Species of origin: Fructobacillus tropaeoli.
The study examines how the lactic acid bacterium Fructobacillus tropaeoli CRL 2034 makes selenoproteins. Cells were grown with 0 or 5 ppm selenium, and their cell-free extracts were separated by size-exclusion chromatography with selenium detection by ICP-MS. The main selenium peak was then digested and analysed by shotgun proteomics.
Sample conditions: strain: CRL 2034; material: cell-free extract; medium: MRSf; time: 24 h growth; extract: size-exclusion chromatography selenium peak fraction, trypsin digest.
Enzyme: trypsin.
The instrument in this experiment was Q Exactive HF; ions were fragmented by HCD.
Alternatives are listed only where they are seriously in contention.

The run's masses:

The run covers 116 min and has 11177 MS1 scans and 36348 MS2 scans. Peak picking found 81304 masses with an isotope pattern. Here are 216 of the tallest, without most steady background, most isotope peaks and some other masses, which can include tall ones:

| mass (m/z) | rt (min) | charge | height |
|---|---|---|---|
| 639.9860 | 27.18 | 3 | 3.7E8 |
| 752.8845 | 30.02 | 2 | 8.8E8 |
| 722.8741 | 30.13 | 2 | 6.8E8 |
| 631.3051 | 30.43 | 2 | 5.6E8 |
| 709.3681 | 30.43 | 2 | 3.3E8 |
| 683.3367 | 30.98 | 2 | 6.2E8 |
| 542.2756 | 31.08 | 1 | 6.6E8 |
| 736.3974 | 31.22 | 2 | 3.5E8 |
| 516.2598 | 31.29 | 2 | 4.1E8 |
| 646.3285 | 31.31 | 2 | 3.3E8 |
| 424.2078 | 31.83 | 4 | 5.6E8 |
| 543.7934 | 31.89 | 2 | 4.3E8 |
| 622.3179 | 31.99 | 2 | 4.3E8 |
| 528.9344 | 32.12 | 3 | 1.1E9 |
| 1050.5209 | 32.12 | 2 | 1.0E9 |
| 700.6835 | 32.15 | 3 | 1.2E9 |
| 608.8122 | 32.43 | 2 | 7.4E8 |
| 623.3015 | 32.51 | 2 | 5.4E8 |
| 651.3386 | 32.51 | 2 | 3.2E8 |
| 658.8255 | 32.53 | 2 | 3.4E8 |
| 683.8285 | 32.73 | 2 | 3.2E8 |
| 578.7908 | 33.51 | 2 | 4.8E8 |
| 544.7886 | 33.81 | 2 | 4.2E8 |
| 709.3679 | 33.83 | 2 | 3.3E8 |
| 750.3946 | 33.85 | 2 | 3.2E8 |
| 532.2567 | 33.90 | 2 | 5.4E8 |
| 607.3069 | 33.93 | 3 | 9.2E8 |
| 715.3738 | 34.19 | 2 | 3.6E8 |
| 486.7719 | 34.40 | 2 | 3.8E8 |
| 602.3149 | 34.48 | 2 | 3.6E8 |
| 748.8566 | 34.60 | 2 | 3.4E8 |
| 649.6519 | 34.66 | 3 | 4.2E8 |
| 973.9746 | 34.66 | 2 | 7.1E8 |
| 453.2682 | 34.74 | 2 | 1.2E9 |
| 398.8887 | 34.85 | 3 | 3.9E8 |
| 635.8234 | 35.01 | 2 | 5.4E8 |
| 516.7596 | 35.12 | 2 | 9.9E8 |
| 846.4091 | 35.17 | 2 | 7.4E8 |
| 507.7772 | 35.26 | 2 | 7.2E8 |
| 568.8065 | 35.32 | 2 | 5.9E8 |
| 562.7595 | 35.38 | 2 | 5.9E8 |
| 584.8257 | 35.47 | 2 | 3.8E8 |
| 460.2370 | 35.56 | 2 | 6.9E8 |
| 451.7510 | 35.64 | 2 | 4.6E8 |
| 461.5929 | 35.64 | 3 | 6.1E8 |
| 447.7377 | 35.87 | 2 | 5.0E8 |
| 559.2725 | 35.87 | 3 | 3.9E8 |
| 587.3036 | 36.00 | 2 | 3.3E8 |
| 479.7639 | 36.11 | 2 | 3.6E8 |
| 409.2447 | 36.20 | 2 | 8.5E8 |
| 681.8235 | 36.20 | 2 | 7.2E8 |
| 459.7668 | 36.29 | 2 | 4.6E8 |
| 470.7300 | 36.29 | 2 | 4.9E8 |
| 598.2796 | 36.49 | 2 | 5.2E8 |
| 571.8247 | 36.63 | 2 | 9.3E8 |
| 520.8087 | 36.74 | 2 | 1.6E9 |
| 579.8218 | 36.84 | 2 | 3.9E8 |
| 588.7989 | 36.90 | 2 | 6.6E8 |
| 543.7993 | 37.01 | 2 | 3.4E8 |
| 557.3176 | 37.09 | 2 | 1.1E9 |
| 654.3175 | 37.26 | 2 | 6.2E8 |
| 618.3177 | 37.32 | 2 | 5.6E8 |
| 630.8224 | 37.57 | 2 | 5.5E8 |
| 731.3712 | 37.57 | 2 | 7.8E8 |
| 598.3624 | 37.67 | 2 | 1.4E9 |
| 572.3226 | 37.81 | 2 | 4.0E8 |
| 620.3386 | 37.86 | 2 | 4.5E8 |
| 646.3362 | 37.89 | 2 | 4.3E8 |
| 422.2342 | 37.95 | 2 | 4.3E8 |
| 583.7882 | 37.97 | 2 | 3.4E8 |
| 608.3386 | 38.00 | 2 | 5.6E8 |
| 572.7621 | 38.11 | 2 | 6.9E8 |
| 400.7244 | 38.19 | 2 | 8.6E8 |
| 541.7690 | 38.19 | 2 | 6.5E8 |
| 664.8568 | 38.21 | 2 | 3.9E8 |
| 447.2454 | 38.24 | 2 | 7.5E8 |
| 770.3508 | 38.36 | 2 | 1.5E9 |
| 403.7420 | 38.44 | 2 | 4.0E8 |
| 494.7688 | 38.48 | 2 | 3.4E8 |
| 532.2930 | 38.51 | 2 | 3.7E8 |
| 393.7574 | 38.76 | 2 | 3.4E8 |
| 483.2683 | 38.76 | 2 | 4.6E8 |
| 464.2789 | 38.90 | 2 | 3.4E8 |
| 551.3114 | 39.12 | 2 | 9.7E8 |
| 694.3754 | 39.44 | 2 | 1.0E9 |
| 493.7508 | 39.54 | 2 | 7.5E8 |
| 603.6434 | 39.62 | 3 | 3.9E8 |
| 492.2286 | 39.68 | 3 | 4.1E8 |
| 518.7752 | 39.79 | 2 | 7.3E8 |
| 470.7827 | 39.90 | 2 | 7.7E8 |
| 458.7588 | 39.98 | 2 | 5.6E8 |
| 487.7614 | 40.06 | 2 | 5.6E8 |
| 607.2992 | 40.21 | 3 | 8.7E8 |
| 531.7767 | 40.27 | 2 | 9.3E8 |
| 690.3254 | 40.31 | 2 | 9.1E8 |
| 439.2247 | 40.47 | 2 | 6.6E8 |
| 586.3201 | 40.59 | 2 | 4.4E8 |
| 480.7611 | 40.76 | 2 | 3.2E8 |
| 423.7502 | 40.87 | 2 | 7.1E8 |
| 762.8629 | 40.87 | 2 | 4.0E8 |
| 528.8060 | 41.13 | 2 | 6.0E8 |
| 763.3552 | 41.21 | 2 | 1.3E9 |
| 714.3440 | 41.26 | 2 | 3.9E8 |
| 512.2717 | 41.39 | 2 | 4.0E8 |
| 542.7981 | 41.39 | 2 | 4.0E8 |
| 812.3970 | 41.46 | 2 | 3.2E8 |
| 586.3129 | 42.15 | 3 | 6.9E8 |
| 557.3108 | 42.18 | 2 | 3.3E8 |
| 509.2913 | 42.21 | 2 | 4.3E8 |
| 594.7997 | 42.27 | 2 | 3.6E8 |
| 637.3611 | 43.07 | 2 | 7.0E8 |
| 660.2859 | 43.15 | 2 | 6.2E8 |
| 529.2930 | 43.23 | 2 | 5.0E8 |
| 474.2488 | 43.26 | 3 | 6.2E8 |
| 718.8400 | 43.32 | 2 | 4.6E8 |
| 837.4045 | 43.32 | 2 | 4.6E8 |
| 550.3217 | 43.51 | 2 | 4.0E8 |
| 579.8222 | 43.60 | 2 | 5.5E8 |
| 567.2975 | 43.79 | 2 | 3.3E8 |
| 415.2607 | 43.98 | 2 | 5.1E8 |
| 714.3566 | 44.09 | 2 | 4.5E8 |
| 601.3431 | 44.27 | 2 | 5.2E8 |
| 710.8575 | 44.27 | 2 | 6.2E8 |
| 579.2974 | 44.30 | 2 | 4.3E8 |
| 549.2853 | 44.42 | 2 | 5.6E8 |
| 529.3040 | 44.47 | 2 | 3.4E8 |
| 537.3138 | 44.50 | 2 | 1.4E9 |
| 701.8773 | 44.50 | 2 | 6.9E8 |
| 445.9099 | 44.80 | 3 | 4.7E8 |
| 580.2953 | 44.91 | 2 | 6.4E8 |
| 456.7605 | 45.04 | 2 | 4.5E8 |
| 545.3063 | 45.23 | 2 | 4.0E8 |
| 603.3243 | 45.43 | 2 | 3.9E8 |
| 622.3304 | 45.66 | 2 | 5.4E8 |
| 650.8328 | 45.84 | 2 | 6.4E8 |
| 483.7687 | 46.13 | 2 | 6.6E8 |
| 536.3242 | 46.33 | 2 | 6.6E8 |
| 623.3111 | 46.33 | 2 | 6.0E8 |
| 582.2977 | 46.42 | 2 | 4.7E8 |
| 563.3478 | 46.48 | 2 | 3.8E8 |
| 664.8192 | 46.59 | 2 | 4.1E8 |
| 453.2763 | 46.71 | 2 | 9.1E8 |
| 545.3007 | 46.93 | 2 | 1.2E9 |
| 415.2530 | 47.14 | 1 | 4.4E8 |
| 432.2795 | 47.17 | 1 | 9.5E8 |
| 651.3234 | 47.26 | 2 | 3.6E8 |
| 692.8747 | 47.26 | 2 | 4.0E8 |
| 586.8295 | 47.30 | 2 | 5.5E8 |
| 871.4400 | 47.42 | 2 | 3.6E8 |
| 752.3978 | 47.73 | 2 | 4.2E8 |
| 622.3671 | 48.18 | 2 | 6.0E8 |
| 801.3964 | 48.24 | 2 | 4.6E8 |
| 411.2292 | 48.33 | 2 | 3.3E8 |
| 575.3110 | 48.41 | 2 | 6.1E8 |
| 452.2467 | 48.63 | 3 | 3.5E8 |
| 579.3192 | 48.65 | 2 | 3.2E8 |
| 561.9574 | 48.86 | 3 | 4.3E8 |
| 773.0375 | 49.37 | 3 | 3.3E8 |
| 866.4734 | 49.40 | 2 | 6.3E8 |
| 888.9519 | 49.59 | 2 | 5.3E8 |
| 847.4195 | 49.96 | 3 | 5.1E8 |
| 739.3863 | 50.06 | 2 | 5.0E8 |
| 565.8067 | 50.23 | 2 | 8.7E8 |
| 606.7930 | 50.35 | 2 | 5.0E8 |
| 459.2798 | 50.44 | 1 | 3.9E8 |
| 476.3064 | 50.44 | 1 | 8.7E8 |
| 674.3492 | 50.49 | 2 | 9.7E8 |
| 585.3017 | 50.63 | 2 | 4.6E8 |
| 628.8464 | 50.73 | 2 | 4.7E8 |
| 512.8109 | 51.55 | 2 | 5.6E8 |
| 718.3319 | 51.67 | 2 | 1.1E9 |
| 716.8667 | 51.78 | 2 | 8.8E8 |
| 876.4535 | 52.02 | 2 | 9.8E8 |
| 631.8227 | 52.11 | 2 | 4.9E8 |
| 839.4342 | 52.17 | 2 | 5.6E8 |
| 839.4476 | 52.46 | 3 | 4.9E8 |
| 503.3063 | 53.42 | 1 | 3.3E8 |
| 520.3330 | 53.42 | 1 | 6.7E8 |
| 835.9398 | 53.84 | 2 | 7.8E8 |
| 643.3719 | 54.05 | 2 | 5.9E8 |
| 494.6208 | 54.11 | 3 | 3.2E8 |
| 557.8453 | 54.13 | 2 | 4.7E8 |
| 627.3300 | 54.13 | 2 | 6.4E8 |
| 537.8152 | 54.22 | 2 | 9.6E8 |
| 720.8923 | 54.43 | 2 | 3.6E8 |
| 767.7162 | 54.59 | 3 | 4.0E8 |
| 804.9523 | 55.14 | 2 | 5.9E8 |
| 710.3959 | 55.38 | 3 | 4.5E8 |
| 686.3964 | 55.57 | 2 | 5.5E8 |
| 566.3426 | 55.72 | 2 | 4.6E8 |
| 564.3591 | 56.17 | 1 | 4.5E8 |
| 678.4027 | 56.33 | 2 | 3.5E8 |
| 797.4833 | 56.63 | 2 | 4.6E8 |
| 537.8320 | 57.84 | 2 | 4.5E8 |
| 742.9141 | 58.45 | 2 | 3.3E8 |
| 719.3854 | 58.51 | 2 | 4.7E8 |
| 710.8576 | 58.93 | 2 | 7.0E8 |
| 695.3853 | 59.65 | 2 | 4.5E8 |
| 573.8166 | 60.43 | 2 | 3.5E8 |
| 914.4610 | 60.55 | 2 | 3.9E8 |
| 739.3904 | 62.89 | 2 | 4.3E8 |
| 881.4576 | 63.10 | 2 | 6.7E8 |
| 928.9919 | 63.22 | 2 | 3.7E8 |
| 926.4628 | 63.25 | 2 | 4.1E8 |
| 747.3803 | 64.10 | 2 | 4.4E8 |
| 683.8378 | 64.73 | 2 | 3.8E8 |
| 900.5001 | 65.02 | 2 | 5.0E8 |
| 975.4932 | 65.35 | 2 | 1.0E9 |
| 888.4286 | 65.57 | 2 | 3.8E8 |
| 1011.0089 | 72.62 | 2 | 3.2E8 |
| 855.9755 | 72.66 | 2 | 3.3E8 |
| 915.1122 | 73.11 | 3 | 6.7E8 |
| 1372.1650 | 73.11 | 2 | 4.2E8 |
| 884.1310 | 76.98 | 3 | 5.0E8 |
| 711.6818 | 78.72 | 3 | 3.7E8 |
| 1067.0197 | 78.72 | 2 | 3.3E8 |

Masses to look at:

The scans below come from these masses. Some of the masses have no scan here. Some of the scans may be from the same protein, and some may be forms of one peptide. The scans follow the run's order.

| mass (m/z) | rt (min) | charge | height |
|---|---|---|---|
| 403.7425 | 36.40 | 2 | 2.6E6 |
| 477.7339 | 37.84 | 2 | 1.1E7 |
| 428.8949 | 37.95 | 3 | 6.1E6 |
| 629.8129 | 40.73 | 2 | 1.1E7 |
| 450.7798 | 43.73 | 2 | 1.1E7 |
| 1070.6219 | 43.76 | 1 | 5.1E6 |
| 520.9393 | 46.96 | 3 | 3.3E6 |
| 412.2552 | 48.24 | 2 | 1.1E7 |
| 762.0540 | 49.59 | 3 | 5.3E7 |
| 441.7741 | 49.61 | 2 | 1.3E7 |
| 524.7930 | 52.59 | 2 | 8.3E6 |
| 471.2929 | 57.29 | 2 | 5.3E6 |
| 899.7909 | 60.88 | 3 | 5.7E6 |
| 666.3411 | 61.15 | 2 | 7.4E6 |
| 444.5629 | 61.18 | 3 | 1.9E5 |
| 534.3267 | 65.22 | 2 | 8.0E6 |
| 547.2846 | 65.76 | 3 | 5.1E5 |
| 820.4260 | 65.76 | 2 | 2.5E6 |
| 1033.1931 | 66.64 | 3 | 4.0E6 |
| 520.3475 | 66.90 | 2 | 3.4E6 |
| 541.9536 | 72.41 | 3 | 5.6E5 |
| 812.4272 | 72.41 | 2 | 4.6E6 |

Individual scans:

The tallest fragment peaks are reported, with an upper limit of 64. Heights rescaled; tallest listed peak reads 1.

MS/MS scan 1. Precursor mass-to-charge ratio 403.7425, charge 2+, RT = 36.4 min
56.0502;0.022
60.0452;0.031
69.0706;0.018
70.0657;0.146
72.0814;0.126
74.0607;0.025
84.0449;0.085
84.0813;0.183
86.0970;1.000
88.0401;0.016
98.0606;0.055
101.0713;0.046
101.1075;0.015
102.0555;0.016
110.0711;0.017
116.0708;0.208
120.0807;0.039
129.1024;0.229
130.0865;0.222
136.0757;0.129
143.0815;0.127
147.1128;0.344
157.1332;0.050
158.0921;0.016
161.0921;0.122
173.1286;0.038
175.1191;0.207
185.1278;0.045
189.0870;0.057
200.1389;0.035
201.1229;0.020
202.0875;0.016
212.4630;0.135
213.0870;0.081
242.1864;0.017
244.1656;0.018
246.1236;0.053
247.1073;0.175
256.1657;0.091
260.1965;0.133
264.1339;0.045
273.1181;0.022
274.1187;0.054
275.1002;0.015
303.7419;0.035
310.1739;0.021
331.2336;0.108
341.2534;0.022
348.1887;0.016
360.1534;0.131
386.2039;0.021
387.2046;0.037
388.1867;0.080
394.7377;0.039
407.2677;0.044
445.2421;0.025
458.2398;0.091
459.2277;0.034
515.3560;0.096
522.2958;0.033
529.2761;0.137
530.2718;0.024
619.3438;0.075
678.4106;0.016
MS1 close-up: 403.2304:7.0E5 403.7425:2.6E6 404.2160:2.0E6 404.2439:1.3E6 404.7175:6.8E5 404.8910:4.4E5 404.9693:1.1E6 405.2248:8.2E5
Peak identities:
ion	m/z
Q-NH3 immonium	84.0449
K-NH3 immonium	84.0813
L/I immonium	86.0970
a1	101.0713
K immonium	101.1075
y1-H2O	129.1024
y1-NH3	130.0865
Y immonium	136.0757
internal AA	143.0815
y1	147.1128
internal LA-CO	157.1332
internal LA	185.1278
y2-H2O	242.1864
internal LAA	256.1657
y2	260.1965
a2	264.1339
b2-H2O	274.1187
b2-NH3	275.1002
y3	331.2336
internal YLA	348.1887
b3-H2O	387.2046
b3-NH3	388.1867
precursor-H2O^2+	394.7377
b4-H2O	458.2398
b4-NH3	459.2277
y5	515.3560
b5-H2O	529.2761
y6	678.4106
Best match: QYLAAIK (90%)

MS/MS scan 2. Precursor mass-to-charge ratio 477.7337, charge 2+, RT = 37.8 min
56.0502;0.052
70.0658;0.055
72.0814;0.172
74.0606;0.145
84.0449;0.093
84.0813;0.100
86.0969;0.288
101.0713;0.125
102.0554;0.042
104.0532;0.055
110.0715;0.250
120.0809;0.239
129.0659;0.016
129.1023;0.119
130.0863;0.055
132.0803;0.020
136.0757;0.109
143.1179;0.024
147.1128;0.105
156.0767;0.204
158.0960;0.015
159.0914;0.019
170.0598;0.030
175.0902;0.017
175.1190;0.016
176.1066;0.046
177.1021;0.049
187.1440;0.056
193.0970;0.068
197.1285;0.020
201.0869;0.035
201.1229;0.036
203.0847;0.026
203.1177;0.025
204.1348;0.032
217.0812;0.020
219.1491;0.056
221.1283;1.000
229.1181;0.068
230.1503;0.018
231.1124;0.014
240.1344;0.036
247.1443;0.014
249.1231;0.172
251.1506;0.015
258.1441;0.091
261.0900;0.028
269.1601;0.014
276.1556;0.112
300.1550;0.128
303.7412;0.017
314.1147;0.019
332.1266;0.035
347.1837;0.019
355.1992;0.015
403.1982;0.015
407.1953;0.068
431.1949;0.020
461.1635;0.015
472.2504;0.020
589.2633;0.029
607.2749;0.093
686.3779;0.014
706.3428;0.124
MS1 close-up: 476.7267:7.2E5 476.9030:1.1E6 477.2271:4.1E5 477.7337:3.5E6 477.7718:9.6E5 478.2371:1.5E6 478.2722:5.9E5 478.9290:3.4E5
Peak identities:
ion	m/z
V immonium	72.0814
a1	74.0606
E-H2O immonium	84.0449
K-NH3 immonium	84.0813
E immonium	102.0554
M immonium	104.0532
F immonium	120.0809
y1-H2O	129.1023
y1-NH3	130.0863
y1	147.1128
internal AM-CO	175.0902
internal EA	201.0869
internal VE-CO	201.1229
internal AM	203.0847
internal FV-CO	219.1491
a2	221.1283
internal VE	229.1181
b2-H2O	231.1124
internal FV	247.1443
b2	249.1231
y2-H2O	258.1441
internal ME	261.0900
y2	276.1556
internal VEA	300.1550
internal EAM-H2O	314.1147
internal EAM	332.1266
y3	407.1953
internal VEAM	431.1949
y5-H2O	589.2633
y5	607.2749
y6	706.3428
Best match: TFVEAMEK (99%)

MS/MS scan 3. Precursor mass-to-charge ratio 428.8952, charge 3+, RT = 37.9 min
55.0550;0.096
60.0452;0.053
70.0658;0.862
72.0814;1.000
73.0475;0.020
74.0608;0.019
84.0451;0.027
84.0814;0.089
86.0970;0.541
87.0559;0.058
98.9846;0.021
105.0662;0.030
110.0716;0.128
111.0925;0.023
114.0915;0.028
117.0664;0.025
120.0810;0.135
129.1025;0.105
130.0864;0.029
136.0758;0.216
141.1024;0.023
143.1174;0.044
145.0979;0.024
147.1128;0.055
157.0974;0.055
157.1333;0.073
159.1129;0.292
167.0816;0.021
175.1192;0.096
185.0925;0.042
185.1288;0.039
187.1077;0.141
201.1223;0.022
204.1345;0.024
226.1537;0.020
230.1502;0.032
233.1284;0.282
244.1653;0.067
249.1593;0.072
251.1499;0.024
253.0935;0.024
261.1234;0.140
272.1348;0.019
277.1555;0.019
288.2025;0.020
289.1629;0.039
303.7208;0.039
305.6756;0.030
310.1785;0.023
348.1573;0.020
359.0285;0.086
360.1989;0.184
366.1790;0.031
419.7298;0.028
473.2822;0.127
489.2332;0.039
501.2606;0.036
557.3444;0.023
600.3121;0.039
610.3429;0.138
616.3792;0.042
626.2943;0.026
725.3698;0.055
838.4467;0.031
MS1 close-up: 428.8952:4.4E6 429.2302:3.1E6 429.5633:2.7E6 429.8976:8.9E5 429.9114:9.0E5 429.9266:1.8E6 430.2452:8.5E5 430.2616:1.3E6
Peak identities:
ion	m/z
S immonium	60.0452
P immonium	70.0658
V immonium	72.0814
L/I immonium	86.0970
N immonium	87.0559
H immonium	110.0716
Y immonium	136.0758
internal SP-CO	157.0974
internal LA-CO	157.1333
a2	159.1129
internal SP-H2O	167.0816
y1	175.1192
internal SP	185.0925
internal LA	185.1288
b2	187.1077
internal PY-CO	233.1284
internal YL-CO	249.1593
internal HL	251.1499
internal DH	253.0935
internal PY	261.1234
y2-NH3	272.1348
internal YL	277.1555
y2	289.1629
y5^2+	305.6756
internal SPY	348.1573
y3	360.1989
internal LDH	366.1790
y7^2+	419.7298
y4	473.2822
internal PYLD	489.2332
y8^2+	501.2606
y5	610.3429
internal PYLDH	626.2943
y6	725.3698
y7	838.4467
Best match: VSPYLDHLANR (99%)

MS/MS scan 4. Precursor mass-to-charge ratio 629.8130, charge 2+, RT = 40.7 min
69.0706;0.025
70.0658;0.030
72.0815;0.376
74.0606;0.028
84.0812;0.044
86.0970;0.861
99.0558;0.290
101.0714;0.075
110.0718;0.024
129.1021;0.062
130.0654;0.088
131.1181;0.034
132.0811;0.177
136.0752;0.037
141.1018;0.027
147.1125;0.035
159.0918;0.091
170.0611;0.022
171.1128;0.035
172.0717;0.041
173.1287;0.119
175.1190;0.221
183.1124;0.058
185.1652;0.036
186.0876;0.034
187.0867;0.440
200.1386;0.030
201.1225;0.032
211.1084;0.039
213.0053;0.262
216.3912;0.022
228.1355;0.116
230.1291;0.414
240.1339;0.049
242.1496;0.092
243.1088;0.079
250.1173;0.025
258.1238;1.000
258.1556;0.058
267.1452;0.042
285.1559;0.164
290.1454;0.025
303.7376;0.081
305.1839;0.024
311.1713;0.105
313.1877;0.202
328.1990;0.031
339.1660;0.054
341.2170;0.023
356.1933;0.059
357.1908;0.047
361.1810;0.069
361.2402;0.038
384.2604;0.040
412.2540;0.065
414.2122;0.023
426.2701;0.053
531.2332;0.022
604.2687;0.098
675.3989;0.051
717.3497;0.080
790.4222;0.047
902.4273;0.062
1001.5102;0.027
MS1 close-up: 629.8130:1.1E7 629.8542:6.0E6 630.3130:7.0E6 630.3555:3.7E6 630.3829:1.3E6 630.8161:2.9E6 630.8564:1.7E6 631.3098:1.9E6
Peak identities:
ion	m/z
V immonium	72.0815
L/I immonium	86.0970
Q immonium	101.0714
W immonium	159.0918
y1	175.1190
internal GQ	186.0876
internal LN-CO	200.1386
internal LN	228.1355
a2	230.1291
internal QL	242.1496
b2	258.1238
internal VGQ	285.1559
y2	290.1454
internal QLN	356.1933
b3	357.1908
y3	361.1810
b4	414.2122
y5	604.2687
y6	717.3497
y8	902.4273
y9	1001.5102
Best match: AWVGQLNEADR (99%)

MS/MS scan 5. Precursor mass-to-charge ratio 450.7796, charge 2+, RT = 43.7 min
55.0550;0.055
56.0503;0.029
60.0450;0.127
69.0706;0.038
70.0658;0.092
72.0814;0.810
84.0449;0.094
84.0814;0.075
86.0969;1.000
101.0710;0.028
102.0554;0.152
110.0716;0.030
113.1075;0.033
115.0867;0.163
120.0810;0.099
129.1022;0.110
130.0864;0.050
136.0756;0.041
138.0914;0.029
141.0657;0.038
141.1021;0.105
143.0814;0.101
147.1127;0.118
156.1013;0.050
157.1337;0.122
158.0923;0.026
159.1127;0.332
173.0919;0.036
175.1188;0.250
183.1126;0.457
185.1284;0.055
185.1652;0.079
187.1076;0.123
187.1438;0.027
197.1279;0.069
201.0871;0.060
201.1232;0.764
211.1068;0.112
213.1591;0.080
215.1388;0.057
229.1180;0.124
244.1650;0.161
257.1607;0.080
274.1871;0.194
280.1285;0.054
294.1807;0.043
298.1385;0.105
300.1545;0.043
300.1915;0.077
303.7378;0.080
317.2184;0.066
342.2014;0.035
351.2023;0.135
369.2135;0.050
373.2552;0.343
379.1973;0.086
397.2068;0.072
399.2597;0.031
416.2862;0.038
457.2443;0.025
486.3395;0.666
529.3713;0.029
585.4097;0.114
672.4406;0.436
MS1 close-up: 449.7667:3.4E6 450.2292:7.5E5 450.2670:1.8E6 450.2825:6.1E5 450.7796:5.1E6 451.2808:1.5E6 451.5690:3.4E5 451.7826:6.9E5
Peak identities:
ion	m/z
S immonium	60.0450
V immonium	72.0814
E-H2O immonium	84.0449
L/I immonium	86.0969
a1	102.0554
y1-NH3	158.0923
internal VS-CO	159.1127
y1	175.1188
internal VL-CO	185.1652
internal VS	187.1076
a2	201.1232
b2-H2O	211.1068
internal VL	213.1591
b2	229.1180
y2-NH3	257.1607
y2	274.1871
b3-H2O	298.1385
internal SVL	300.1915
y3	373.2552
b4-H2O	397.2068
internal VSVL	399.2597
y4	486.3395
y5	585.4097
y6	672.4406
Best match: EVSVLVVR (99%)

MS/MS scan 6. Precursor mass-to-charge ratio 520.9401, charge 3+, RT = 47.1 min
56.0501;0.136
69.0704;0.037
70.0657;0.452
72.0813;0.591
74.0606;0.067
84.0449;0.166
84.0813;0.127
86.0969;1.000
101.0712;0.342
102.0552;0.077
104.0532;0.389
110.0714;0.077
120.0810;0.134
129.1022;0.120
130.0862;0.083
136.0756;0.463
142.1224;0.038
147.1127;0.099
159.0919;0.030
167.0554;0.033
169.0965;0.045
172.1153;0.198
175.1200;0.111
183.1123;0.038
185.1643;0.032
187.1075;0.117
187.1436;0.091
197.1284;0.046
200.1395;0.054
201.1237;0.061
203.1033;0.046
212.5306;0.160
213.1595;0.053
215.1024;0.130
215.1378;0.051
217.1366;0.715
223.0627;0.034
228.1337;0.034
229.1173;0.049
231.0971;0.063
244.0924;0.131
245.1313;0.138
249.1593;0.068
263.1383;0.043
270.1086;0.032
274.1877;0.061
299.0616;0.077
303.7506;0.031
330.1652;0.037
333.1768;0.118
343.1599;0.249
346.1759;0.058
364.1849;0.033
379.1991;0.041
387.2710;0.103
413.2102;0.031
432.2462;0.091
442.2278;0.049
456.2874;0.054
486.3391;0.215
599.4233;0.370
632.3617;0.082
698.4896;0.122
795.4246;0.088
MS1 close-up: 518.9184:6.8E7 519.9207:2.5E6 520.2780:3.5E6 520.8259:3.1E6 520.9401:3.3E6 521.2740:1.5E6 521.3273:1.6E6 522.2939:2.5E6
Peak identities:
ion	m/z
P immonium	70.0657
V immonium	72.0813
y1^2+	74.0606
E-H2O immonium	84.0449
K-NH3 immonium	84.0813
L/I immonium	86.0969
E immonium	102.0552
H immonium	110.0714
F immonium	120.0810
y1-H2O	129.1022
y1-NH3	130.0862
Y immonium	136.0756
y1	147.1127
a2	187.1436
b2-H2O	197.1284
b2	215.1378
internal TEV	330.1652
y6-H2O^2+	364.1849
y3	413.2102
Best match: ITEVYLPNAFHEK (75%)
Likely co-fragmented peptide: MLYSLVGEK/2 at m/z 520.28, with b2 245.1313, y3 333.1768, y4 432.2462, y6 632.3617, y7 795.4246

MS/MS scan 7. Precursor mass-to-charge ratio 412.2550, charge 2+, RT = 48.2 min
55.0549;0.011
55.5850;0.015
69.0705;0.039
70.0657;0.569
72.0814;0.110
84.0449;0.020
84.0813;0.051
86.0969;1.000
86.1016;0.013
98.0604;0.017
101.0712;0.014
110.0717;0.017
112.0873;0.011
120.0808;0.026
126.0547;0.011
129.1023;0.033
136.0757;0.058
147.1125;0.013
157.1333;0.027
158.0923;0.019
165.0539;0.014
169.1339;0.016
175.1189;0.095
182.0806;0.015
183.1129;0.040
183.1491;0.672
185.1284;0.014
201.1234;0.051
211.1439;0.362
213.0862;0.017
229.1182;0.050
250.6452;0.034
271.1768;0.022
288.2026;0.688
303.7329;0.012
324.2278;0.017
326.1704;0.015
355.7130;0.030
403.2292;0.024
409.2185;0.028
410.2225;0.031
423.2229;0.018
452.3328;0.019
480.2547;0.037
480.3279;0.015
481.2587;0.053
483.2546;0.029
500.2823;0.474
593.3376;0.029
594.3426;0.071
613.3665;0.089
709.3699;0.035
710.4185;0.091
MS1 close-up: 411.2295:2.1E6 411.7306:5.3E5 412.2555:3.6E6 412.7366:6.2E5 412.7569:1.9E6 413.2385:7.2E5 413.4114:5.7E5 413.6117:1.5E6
Peak identities:
ion	m/z
P immonium	70.0657
L/I immonium	86.0969
R-NH3 immonium	112.0873
y1-NH3	158.0923
y1	175.1189
a2	183.1491
internal DL-CO	201.1234
b2	211.1439
internal PD	213.0862
internal DL	229.1182
y4^2+	250.6452
y2-NH3	271.1768
y2	288.2026
b3	324.2278
internal LPD	326.1704
y6^2+	355.7130
y3	403.2292
internal PLPD	423.2229
y4-NH3	483.2546
y4	500.2823
y5	613.3665
y6	710.4185
Best match: IPLPDLR (99%)

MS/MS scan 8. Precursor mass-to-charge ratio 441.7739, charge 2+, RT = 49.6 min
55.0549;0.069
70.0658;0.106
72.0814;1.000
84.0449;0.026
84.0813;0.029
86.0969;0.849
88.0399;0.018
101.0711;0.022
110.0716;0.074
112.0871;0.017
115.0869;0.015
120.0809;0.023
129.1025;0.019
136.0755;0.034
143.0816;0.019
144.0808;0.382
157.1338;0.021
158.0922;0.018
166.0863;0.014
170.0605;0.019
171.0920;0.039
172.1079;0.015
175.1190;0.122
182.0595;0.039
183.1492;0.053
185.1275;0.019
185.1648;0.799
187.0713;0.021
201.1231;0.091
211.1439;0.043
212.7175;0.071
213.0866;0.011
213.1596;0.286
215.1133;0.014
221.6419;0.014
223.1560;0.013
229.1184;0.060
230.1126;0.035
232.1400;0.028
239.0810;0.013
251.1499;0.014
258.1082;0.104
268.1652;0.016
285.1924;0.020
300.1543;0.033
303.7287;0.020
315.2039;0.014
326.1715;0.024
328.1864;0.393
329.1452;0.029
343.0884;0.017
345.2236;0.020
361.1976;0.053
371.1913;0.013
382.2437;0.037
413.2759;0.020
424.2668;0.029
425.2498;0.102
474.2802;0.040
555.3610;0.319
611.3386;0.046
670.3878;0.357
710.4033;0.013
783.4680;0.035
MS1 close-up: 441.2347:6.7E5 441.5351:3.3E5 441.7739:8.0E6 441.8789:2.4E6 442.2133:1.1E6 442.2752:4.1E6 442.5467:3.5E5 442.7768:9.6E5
Peak identities:
ion	m/z
P immonium	70.0658
V immonium	72.0814
L/I immonium	86.0969
D immonium	88.0399
R-NH3 immonium	112.0871
y1-NH3	158.0922
y1	175.1190
internal IP-CO	183.1492
a2	185.1648
internal LD-CO	201.1231
internal IP	211.1439
b2	213.1596
y2-NH3	215.1133
y4^2+	221.6419
internal LD	229.1184
y2	232.1400
internal PLG	268.1652
internal DIP	326.1715
b3	328.1864
y3	345.2236
y4-H2O	424.2668
y4-NH3	425.2498
y5	555.3610
y6	670.3878
y7	783.4680
Best match: VLDIPLGR (99%)

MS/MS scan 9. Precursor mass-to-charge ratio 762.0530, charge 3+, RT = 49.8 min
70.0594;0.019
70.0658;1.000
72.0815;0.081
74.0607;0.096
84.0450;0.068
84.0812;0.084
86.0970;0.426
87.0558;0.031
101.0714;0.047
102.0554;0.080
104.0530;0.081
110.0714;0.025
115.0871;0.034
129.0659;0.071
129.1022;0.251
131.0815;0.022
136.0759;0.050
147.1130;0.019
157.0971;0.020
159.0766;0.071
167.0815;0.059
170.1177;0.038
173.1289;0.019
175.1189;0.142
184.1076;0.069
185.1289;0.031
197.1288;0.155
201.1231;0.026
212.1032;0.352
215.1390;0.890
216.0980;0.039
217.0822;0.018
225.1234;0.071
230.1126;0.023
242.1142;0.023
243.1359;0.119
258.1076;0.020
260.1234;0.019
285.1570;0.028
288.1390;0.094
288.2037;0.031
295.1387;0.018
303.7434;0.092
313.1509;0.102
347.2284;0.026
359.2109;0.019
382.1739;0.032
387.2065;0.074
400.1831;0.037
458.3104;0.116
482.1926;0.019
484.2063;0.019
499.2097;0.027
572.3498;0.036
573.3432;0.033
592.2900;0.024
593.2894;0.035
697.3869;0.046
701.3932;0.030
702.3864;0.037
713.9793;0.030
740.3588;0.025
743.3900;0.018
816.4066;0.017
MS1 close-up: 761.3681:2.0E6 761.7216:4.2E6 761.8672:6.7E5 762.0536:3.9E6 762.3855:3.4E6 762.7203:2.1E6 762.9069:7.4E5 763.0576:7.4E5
Peak identities:
ion	m/z
P immonium	70.0658
T immonium	74.0607
E-H2O immonium	84.0450
K-NH3 immonium	84.0812
L/I immonium	86.0970
N immonium	87.0558
Q immonium	101.0714
a1	102.0554
internal TG-CO	131.0815
internal TG	159.0766
y1	175.1189
internal PN-CO	184.1076
internal PN	212.1032
a2	215.1390
internal NT	216.0980
b2-H2O	225.1234
internal EQ-CO	230.1126
b2	243.1359
internal EQ	258.1076
internal NGI	285.1570
y2	288.2037
internal PNT-H2O	295.1387
internal PNT	313.1509
y4	458.3104
y5	572.3498
y6	701.3932
y7	816.4066
Best match: EIPNTGEEQLKDLDENGIIR isolated at M+1 (30%) or GTGTYVWPATSSAERFERIR (15%)
Different peptides fit this precursor.

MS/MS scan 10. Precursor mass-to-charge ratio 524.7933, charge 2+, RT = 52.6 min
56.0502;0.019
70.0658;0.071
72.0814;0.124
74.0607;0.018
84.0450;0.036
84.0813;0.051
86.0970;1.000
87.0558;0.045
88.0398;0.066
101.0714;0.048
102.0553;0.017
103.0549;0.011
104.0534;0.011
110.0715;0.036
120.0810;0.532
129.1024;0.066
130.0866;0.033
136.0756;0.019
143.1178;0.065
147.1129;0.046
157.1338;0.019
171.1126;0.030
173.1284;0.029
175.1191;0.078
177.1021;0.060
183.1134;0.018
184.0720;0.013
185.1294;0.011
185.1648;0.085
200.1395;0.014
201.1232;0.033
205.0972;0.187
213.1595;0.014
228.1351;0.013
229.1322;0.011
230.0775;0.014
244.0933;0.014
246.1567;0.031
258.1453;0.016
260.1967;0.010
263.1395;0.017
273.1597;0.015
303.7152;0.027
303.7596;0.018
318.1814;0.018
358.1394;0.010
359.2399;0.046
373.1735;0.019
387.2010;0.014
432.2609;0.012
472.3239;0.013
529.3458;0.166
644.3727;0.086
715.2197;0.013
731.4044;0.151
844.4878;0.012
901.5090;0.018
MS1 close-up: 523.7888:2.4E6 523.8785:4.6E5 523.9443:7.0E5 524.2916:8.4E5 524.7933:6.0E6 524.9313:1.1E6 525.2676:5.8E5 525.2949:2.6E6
Peak identities:
ion	m/z
L/I immonium	86.0970
D immonium	88.0398
F immonium	120.0810
internal GL-CO	143.1178
internal IA-CO	157.1338
internal GL	171.1126
internal LS-CO	173.1284
y1	175.1191
a2	177.1021
internal LS-H2O	183.1134
internal IA	185.1294
internal LS	201.1232
b2	205.0972
y2-NH3	229.1322
y2	246.1567
internal GLS	258.1453
b3	318.1814
y3	359.2399
internal GLSD	373.1735
b4-H2O	387.2010
y4	472.3239
y5	529.3458
y6	644.3727
y7	731.4044
y8	844.4878
y9	901.5090
Best match: FGLSDGLIAR (99%)

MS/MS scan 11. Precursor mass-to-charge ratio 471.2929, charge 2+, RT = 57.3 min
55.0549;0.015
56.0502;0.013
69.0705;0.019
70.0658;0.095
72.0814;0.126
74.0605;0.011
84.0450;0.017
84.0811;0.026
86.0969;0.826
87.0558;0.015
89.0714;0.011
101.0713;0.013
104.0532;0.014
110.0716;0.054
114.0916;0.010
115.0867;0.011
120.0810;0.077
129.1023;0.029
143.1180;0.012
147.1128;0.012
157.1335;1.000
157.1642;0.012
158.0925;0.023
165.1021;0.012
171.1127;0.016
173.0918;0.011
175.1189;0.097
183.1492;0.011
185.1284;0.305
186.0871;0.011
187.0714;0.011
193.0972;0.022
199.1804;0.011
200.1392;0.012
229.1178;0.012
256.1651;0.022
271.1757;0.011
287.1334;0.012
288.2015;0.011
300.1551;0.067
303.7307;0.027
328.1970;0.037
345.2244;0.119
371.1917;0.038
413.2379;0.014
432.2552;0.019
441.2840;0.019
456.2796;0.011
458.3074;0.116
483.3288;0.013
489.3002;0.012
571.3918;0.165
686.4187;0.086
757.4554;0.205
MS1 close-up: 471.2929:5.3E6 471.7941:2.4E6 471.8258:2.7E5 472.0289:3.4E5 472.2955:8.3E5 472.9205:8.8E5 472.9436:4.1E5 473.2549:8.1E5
Peak identities:
ion	m/z
L/I immonium	86.0969
internal IG-CO	143.1180
a2	157.1335
y1-NH3	158.0925
internal IG	171.1127
y1	175.1189
b2	185.1284
internal AD	187.0714
internal DL	229.1178
b3	256.1651
y2-NH3	271.1757
y2	288.2015
internal IAD	300.1551
y3-NH3	328.1970
y3	345.2244
b4	371.1917
internal IADL	413.2379
y4-NH3	441.2840
y4	458.3074
y5	571.3918
y6	686.4187
y7	757.4554
Best match: AIADLIGLR (99%)

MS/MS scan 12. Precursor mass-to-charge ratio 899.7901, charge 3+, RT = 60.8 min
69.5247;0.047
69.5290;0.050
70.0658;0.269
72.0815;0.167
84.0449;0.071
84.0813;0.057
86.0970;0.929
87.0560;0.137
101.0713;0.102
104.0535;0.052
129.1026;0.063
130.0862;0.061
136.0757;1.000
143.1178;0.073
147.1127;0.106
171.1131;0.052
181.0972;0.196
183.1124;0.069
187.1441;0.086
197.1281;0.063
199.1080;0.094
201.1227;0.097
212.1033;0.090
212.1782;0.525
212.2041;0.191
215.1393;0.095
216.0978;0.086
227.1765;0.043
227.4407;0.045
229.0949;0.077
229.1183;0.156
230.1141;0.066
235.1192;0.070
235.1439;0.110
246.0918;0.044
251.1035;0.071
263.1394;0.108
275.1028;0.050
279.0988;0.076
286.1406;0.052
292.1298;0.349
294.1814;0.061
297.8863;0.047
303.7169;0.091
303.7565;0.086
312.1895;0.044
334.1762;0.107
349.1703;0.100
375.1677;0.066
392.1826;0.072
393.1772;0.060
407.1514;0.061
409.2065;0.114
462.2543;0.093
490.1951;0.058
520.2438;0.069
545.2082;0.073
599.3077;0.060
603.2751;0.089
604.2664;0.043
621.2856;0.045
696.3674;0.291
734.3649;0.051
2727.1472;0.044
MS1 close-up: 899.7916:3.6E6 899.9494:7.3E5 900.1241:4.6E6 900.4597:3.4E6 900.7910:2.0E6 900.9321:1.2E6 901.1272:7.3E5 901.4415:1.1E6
Peak identities:
ion	m/z
P immonium	70.0658
Q-NH3 immonium	84.0449
K-NH3 immonium	84.0813
L/I immonium	86.0970
N immonium	87.0560
Q immonium	101.0713
M immonium	104.0535
y1-H2O	129.1026
y1-NH3	130.0862
Y immonium	136.0757
y1	147.1127
internal PT-CO	171.1131
internal PT-H2O	181.0972
internal TI-CO	187.1441
internal TI-H2O	197.1281
internal PT	199.1080
a2	201.1227
internal QT-H2O	212.1033
internal TI	215.1393
internal II	227.1765
internal NN	229.0949
b2	229.1183
internal QT	230.1141
internal PH	235.1192
internal MN	246.0918
internal DY-CO	251.1035
internal DY	279.0988
internal YQ	292.1298
internal PTL-H2O	294.1814
internal PTL	312.1895
y3	349.1703
internal YQT-H2O	375.1677
b3	392.1826
internal YQT	393.1772
y4	462.2543
b4	520.2438
y5	599.3077
b5-H2O	603.2751
b5-NH3	604.2664
b5	621.2856
y6	696.3674
b6	734.3649
Best match: LDYQTIIMNNNAADPTLLPHLSDK (90%)

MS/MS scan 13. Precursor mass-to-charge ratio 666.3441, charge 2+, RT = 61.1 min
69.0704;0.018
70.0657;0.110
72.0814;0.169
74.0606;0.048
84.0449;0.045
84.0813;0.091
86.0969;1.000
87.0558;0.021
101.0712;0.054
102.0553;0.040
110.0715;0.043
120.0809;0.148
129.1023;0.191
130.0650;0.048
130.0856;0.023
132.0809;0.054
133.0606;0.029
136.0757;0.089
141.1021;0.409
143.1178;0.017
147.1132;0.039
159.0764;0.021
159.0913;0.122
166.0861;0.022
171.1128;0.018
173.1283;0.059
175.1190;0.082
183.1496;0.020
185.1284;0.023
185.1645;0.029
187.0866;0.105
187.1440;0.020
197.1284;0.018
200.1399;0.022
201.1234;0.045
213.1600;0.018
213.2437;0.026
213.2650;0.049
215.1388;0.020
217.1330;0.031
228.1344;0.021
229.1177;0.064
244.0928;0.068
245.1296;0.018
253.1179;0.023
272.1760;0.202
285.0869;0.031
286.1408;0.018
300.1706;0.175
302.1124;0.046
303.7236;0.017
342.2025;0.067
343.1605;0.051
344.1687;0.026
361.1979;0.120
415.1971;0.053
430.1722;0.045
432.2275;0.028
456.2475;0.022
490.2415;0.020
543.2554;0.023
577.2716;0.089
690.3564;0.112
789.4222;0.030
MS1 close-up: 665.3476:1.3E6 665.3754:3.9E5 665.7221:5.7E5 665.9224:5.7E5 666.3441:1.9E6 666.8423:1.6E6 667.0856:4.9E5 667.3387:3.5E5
Peak identities:
ion	m/z
V immonium	72.0814
E-H2O immonium	84.0449
L/I immonium	86.0969
Q immonium	101.0712
E immonium	102.0553
W immonium	159.0913
internal IS-CO	173.1283
y1	175.1190
internal VI-CO	185.1645
internal QV-CO	200.1399
internal IS	201.1234
internal VI	213.1600
internal QV	228.1344
internal DQ	244.0928
a2	272.1760
b2	300.1706
internal WD	302.1124
internal DQV	343.1605
y2-NH3	344.1687
y2	361.1979
b3	415.1971
internal WDQ	430.1722
internal DQVI	456.2475
y3	490.2415
b4	543.2554
y4	577.2716
y5	690.3564
y6	789.4222
Best match: LWDQVISEWR (99%)

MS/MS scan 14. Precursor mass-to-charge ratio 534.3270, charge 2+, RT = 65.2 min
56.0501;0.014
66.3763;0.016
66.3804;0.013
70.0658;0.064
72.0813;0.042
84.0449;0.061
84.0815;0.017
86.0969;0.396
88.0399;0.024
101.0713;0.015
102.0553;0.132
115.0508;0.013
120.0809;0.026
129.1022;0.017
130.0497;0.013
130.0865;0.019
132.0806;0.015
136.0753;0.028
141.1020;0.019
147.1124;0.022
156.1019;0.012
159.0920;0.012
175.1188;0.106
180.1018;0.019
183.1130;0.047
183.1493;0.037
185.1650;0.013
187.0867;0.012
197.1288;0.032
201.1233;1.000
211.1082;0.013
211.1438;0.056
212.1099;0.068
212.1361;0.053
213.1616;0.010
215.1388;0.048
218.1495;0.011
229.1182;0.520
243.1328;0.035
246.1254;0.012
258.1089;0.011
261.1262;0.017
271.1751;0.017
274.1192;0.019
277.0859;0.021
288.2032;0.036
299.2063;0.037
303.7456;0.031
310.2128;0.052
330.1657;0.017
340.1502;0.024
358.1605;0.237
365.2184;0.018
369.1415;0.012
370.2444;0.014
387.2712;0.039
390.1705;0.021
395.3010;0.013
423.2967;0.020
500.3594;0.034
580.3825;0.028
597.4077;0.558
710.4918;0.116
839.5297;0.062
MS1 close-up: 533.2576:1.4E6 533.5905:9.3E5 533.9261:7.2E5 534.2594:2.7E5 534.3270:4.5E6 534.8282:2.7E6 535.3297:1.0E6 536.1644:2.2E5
Peak identities:
ion	m/z
P immonium	70.0658
V immonium	72.0813
E-H2O immonium	84.0449
L/I immonium	86.0969
a1	88.0399
E immonium	102.0553
y1	175.1188
internal LP-CO	183.1493
internal LV-CO	185.1650
a2	201.1233
b2-H2O	211.1082
internal LP	211.1438
internal LV	213.1616
internal LE-CO	215.1388
b2	229.1182
internal LE	243.1328
y2-NH3	271.1751
y2	288.2032
y5^2+	299.2063
internal PLV	310.2128
a3	330.1657
b3-H2O	340.1502
b3	358.1605
y3-NH3	370.2444
y3	387.2712
internal LPLV	423.2967
y4	500.3594
y5-NH3	580.3825
y5	597.4077
y6	710.4918
y7	839.5297
Best match: DLELPLVIR (99%)

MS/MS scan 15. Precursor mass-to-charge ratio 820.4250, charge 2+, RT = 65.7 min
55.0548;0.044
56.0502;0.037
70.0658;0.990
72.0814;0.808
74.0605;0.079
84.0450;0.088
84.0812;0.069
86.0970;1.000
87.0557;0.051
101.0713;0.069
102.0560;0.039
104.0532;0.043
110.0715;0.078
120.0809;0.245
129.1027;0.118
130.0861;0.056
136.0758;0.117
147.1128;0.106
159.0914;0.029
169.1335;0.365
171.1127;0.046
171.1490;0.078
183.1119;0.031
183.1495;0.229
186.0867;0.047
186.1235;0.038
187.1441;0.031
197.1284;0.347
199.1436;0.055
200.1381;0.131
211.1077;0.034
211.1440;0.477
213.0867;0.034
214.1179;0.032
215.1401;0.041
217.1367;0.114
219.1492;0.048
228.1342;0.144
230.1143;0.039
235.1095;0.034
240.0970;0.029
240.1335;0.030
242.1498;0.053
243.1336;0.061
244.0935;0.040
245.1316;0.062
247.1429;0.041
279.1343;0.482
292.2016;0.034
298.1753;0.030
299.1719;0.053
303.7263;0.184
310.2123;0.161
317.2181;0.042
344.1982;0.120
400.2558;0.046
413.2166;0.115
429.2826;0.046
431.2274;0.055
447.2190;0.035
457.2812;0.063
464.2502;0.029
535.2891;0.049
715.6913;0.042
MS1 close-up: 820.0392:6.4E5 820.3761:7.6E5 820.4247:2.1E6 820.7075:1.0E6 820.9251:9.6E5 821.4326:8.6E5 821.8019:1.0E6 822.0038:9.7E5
Peak identities:
ion	m/z
P immonium	70.0658
V immonium	72.0814
E-H2O immonium	84.0450
K-NH3 immonium	84.0812
L/I immonium	86.0970
E immonium	102.0560
M immonium	104.0532
F immonium	120.0809
y1-H2O	129.1027
y1-NH3	130.0861
y1	147.1128
internal PV-CO	169.1335
internal GI	171.1127
a2	183.1495
internal PV	197.1284
b2	211.1440
internal LE-CO	215.1401
internal VF-CO	219.1492
internal FS	235.1095
internal LE	243.1336
internal VF	247.1429
b3-H2O	292.2016
b3	310.2123
y3	317.2181
internal PVF	344.1982
y4-CH4SO	400.2558
a4	429.2826
internal PVFS	431.2274
b4	457.2812
y4	464.2502
y5	535.2891
Best match: LPVFSFGDLEAM[Oxidation]GIK (99%)

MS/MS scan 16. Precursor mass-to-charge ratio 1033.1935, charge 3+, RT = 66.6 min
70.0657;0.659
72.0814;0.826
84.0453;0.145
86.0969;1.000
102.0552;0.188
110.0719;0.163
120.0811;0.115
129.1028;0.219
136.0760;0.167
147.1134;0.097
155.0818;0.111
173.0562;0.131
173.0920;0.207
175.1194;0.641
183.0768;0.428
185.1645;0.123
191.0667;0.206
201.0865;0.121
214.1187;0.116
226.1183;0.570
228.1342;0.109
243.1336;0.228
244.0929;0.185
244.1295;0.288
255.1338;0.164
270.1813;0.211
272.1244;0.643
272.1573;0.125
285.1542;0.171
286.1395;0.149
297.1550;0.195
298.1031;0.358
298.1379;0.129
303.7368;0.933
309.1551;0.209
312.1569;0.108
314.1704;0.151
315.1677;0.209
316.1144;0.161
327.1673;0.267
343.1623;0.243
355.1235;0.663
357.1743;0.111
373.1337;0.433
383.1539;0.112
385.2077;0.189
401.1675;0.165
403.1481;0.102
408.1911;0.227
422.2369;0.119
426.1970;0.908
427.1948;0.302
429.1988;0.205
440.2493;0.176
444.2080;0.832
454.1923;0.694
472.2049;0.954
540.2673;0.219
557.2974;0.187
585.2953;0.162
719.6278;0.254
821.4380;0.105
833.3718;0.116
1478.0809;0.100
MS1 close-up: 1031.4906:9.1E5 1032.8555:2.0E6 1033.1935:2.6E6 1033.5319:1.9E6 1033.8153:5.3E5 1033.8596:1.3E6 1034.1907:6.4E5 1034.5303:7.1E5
Peak identities:
ion	m/z
P immonium	70.0657
V immonium	72.0814
E-H2O immonium	84.0453
L/I immonium	86.0969
a1	102.0552
H immonium	110.0719
F immonium	120.0811
internal DG	173.0562
a2	173.0920
y1	175.1194
b2-H2O	183.0768
b2	201.0865
internal VN	214.1187
internal PQ	226.1183
internal EL	243.1336
internal ADG	244.0929
internal GVL	270.1813
internal DGV	272.1244
b3-H2O	298.1031
internal PQT-H2O	309.1551
b3	316.1144
internal PQT	327.1673
internal EVN	343.1623
b4-H2O	355.1235
b4	373.1337
internal DGVL	385.2077
internal LPQT	440.2493
a5	444.2080
b5-H2O	454.1923
b5	472.2049
a6	557.2974
b6	585.2953
y7	821.4380
Best match: EADGVLPQTLGLSASELHEVNDGTLLFDR isolated at M+1 (85%)

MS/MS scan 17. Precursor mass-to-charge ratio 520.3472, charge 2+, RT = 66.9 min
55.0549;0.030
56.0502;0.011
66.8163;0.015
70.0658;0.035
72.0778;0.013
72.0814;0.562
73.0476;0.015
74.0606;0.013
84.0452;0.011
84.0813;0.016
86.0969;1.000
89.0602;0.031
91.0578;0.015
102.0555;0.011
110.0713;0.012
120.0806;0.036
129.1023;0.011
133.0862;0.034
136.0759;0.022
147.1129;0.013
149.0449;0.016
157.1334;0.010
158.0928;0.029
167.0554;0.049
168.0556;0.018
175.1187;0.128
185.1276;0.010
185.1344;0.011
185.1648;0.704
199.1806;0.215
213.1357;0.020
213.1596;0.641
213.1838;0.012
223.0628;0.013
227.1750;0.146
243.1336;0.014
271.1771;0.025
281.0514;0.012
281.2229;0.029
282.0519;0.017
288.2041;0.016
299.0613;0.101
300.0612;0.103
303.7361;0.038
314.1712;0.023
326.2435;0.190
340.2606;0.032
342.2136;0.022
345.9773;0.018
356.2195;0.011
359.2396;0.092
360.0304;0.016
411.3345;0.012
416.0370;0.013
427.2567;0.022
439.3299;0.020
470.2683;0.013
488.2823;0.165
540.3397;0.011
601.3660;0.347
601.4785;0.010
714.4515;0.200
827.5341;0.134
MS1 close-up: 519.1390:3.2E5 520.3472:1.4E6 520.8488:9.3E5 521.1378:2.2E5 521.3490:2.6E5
Peak identities:
ion	m/z
V immonium	72.0814
E-H2O immonium	84.0452
L/I immonium	86.0969
E immonium	102.0555
internal AL-CO	157.1334
y1-NH3	158.0928
y1	175.1187
internal AL	185.1276
a2	185.1648
internal LI-CO	199.1806
b2	213.1596
internal LI	227.1750
internal IE	243.1336
y2-NH3	271.1771
y2	288.2041
internal IEA	314.1712
b3	326.2435
internal LIL	340.2606
y3-NH3	342.2136
internal LIE	356.2195
y3	359.2396
a4	411.3345
internal LIEA	427.2567
b4	439.3299
y4-H2O	470.2683
y4	488.2823
y5	601.3660
y6	714.4515
y7	827.5341
Best match: VLILIEALR (50%) or VLLLIEALR (50%)
The I/L forms fit the peaks equally well.

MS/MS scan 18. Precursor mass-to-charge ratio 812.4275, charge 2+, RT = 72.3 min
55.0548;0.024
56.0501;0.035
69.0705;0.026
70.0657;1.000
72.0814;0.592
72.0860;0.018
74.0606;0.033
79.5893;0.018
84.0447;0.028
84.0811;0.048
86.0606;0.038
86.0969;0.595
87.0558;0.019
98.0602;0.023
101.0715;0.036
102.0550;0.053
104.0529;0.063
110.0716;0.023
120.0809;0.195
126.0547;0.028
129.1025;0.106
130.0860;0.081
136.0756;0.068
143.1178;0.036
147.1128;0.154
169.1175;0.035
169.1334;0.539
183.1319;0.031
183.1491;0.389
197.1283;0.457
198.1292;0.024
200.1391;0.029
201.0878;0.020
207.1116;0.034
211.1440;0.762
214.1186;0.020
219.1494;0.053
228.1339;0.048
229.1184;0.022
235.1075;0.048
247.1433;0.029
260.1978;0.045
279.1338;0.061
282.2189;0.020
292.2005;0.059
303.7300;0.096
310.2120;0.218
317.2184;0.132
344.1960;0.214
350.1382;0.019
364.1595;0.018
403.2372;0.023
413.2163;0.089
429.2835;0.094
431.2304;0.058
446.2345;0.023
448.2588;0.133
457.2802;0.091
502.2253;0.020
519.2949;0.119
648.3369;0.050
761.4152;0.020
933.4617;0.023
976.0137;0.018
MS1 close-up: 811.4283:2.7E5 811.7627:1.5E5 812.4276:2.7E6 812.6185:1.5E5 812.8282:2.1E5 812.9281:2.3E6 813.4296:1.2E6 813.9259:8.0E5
Compared with scan 15, this peptide measures about 15.99 Da lighter. Shared peaks include scan 15's b2, b3, b4, y1 and y3. Shifted by that mass: that scan's y4 to 448.2588, y5 to 519.2949.
Peak identities:
ion	m/z
P immonium	70.0657
V immonium	72.0814
E-H2O immonium	84.0447
K-NH3 immonium	84.0811
L/I immonium	86.0969
E immonium	102.0550
M immonium	104.0529
F immonium	120.0809
y1-H2O	129.1025
y1-NH3	130.0860
y1	147.1128
internal PV-CO	169.1334
a2	183.1491
internal PV	197.1283
internal PV M+1	198.1292
internal EA	201.0878
internal FS-CO	207.1116
b2	211.1440
internal VF-CO	219.1494
internal DL	229.1184
internal FS	235.1075
internal VF	247.1433
y2	260.1978
a3	282.2189
b3-H2O	292.2005
b3	310.2120
y3	317.2184
internal PVF	344.1960
a4	429.2835
y4-NH3	431.2304
y4	448.2588
b4	457.2802
y5	519.2949
y6	648.3369
y7	761.4152
y9	933.4617
Best match: LPVFSFGDLEAMGIK (99%)

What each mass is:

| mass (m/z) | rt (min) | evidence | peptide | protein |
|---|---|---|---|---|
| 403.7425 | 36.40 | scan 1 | QYLAAIK | carbamoyl-phosphate synthase (ammonia) (A0ABN9YN83) |
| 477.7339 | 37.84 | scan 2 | TFVEAMEK | carbamoyl-phosphate synthase (ammonia) (A0ABN9YN83) |
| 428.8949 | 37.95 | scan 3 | VSPYLDHLANR | carbamoyl-phosphate synthase (ammonia) (A0ABN9YN83) |
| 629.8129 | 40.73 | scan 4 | AWVGQLNEADR | carbamoyl-phosphate synthase (ammonia) (A0ABN9YN83) |
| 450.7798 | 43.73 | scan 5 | EVSVLVVR | carbamoyl-phosphate synthase (ammonia) (A0ABN9YN83) |
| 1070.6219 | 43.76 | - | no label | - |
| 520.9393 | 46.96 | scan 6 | ITEVYLPNAFHEK (uncertain) | carbamoyl-phosphate synthase (ammonia) (A0ABN9YN83), if the peptide is right |
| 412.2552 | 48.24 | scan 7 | IPLPDLR | carbamoyl-phosphate synthase (ammonia) (A0ABN9YN83) |
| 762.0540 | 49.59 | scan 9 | EIPNTGEEQLKDLDENGIIR isolated at M+1 (only a guess) | rpoB, if the peptide is right |
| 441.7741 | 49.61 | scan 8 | VLDIPLGR | carbamoyl-phosphate synthase (ammonia) (A0ABN9YN83) |
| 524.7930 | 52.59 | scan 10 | FGLSDGLIAR | carbamoyl-phosphate synthase (ammonia) (A0ABN9YN83) |
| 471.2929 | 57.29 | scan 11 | AIADLIGLR | carbamoyl-phosphate synthase (ammonia) (A0ABN9YN83) |
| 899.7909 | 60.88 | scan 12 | LDYQTIIMNNNAADPTLLPHLSDK | carbamoyl-phosphate synthase (ammonia) (A0ABN9YN83) |
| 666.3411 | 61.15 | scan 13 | LWDQVISEWR | carbamoyl-phosphate synthase (ammonia) (A0ABN9YN83) |
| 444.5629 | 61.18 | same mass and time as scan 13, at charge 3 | LWDQVISEWR | carbamoyl-phosphate synthase (ammonia) (A0ABN9YN83) |
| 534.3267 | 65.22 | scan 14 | DLELPLVIR | carbamoyl-phosphate synthase (ammonia) (A0ABN9YN83) |
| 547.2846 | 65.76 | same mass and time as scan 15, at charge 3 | LPVFSFGDLEAM[Oxidation]GIK | carbamoyl-phosphate synthase (ammonia) (A0ABN9YN83) |
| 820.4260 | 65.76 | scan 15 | LPVFSFGDLEAM[Oxidation]GIK | carbamoyl-phosphate synthase (ammonia) (A0ABN9YN83) |
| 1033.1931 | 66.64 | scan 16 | EADGVLPQTLGLSASELHEVNDGTLLFDR isolated at M+1 | carbamoyl-phosphate synthase (ammonia) (A0ABN9YN83) |
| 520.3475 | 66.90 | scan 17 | VLILIEALR (I or L uncertain) | carbamoyl-phosphate synthase (ammonia) (A0ABN9YN83) |
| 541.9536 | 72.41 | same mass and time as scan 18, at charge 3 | LPVFSFGDLEAMGIK | carbamoyl-phosphate synthase (ammonia) (A0ABN9YN83) |
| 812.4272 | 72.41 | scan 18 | LPVFSFGDLEAMGIK | carbamoyl-phosphate synthase (ammonia) (A0ABN9YN83) |

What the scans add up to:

- Scans 1, 2, 3, 4, 5, 7, 8, 10, 11, 12, 13, 14, 15, 16, 17 and 18: 15 peptides of carbamoyl-phosphate synthase (ammonia) (R53137_KAKDMLNK_00148, A0ABN9YN83). These scans cover residues 100-138, 164-172, 218-225, 273-281, 302-312, 361-375, 396-403, 440-448, 496-505, 592-615, 740-746, 765-772 and 777-794 of its 844 residues. Scan 6 may belong here too.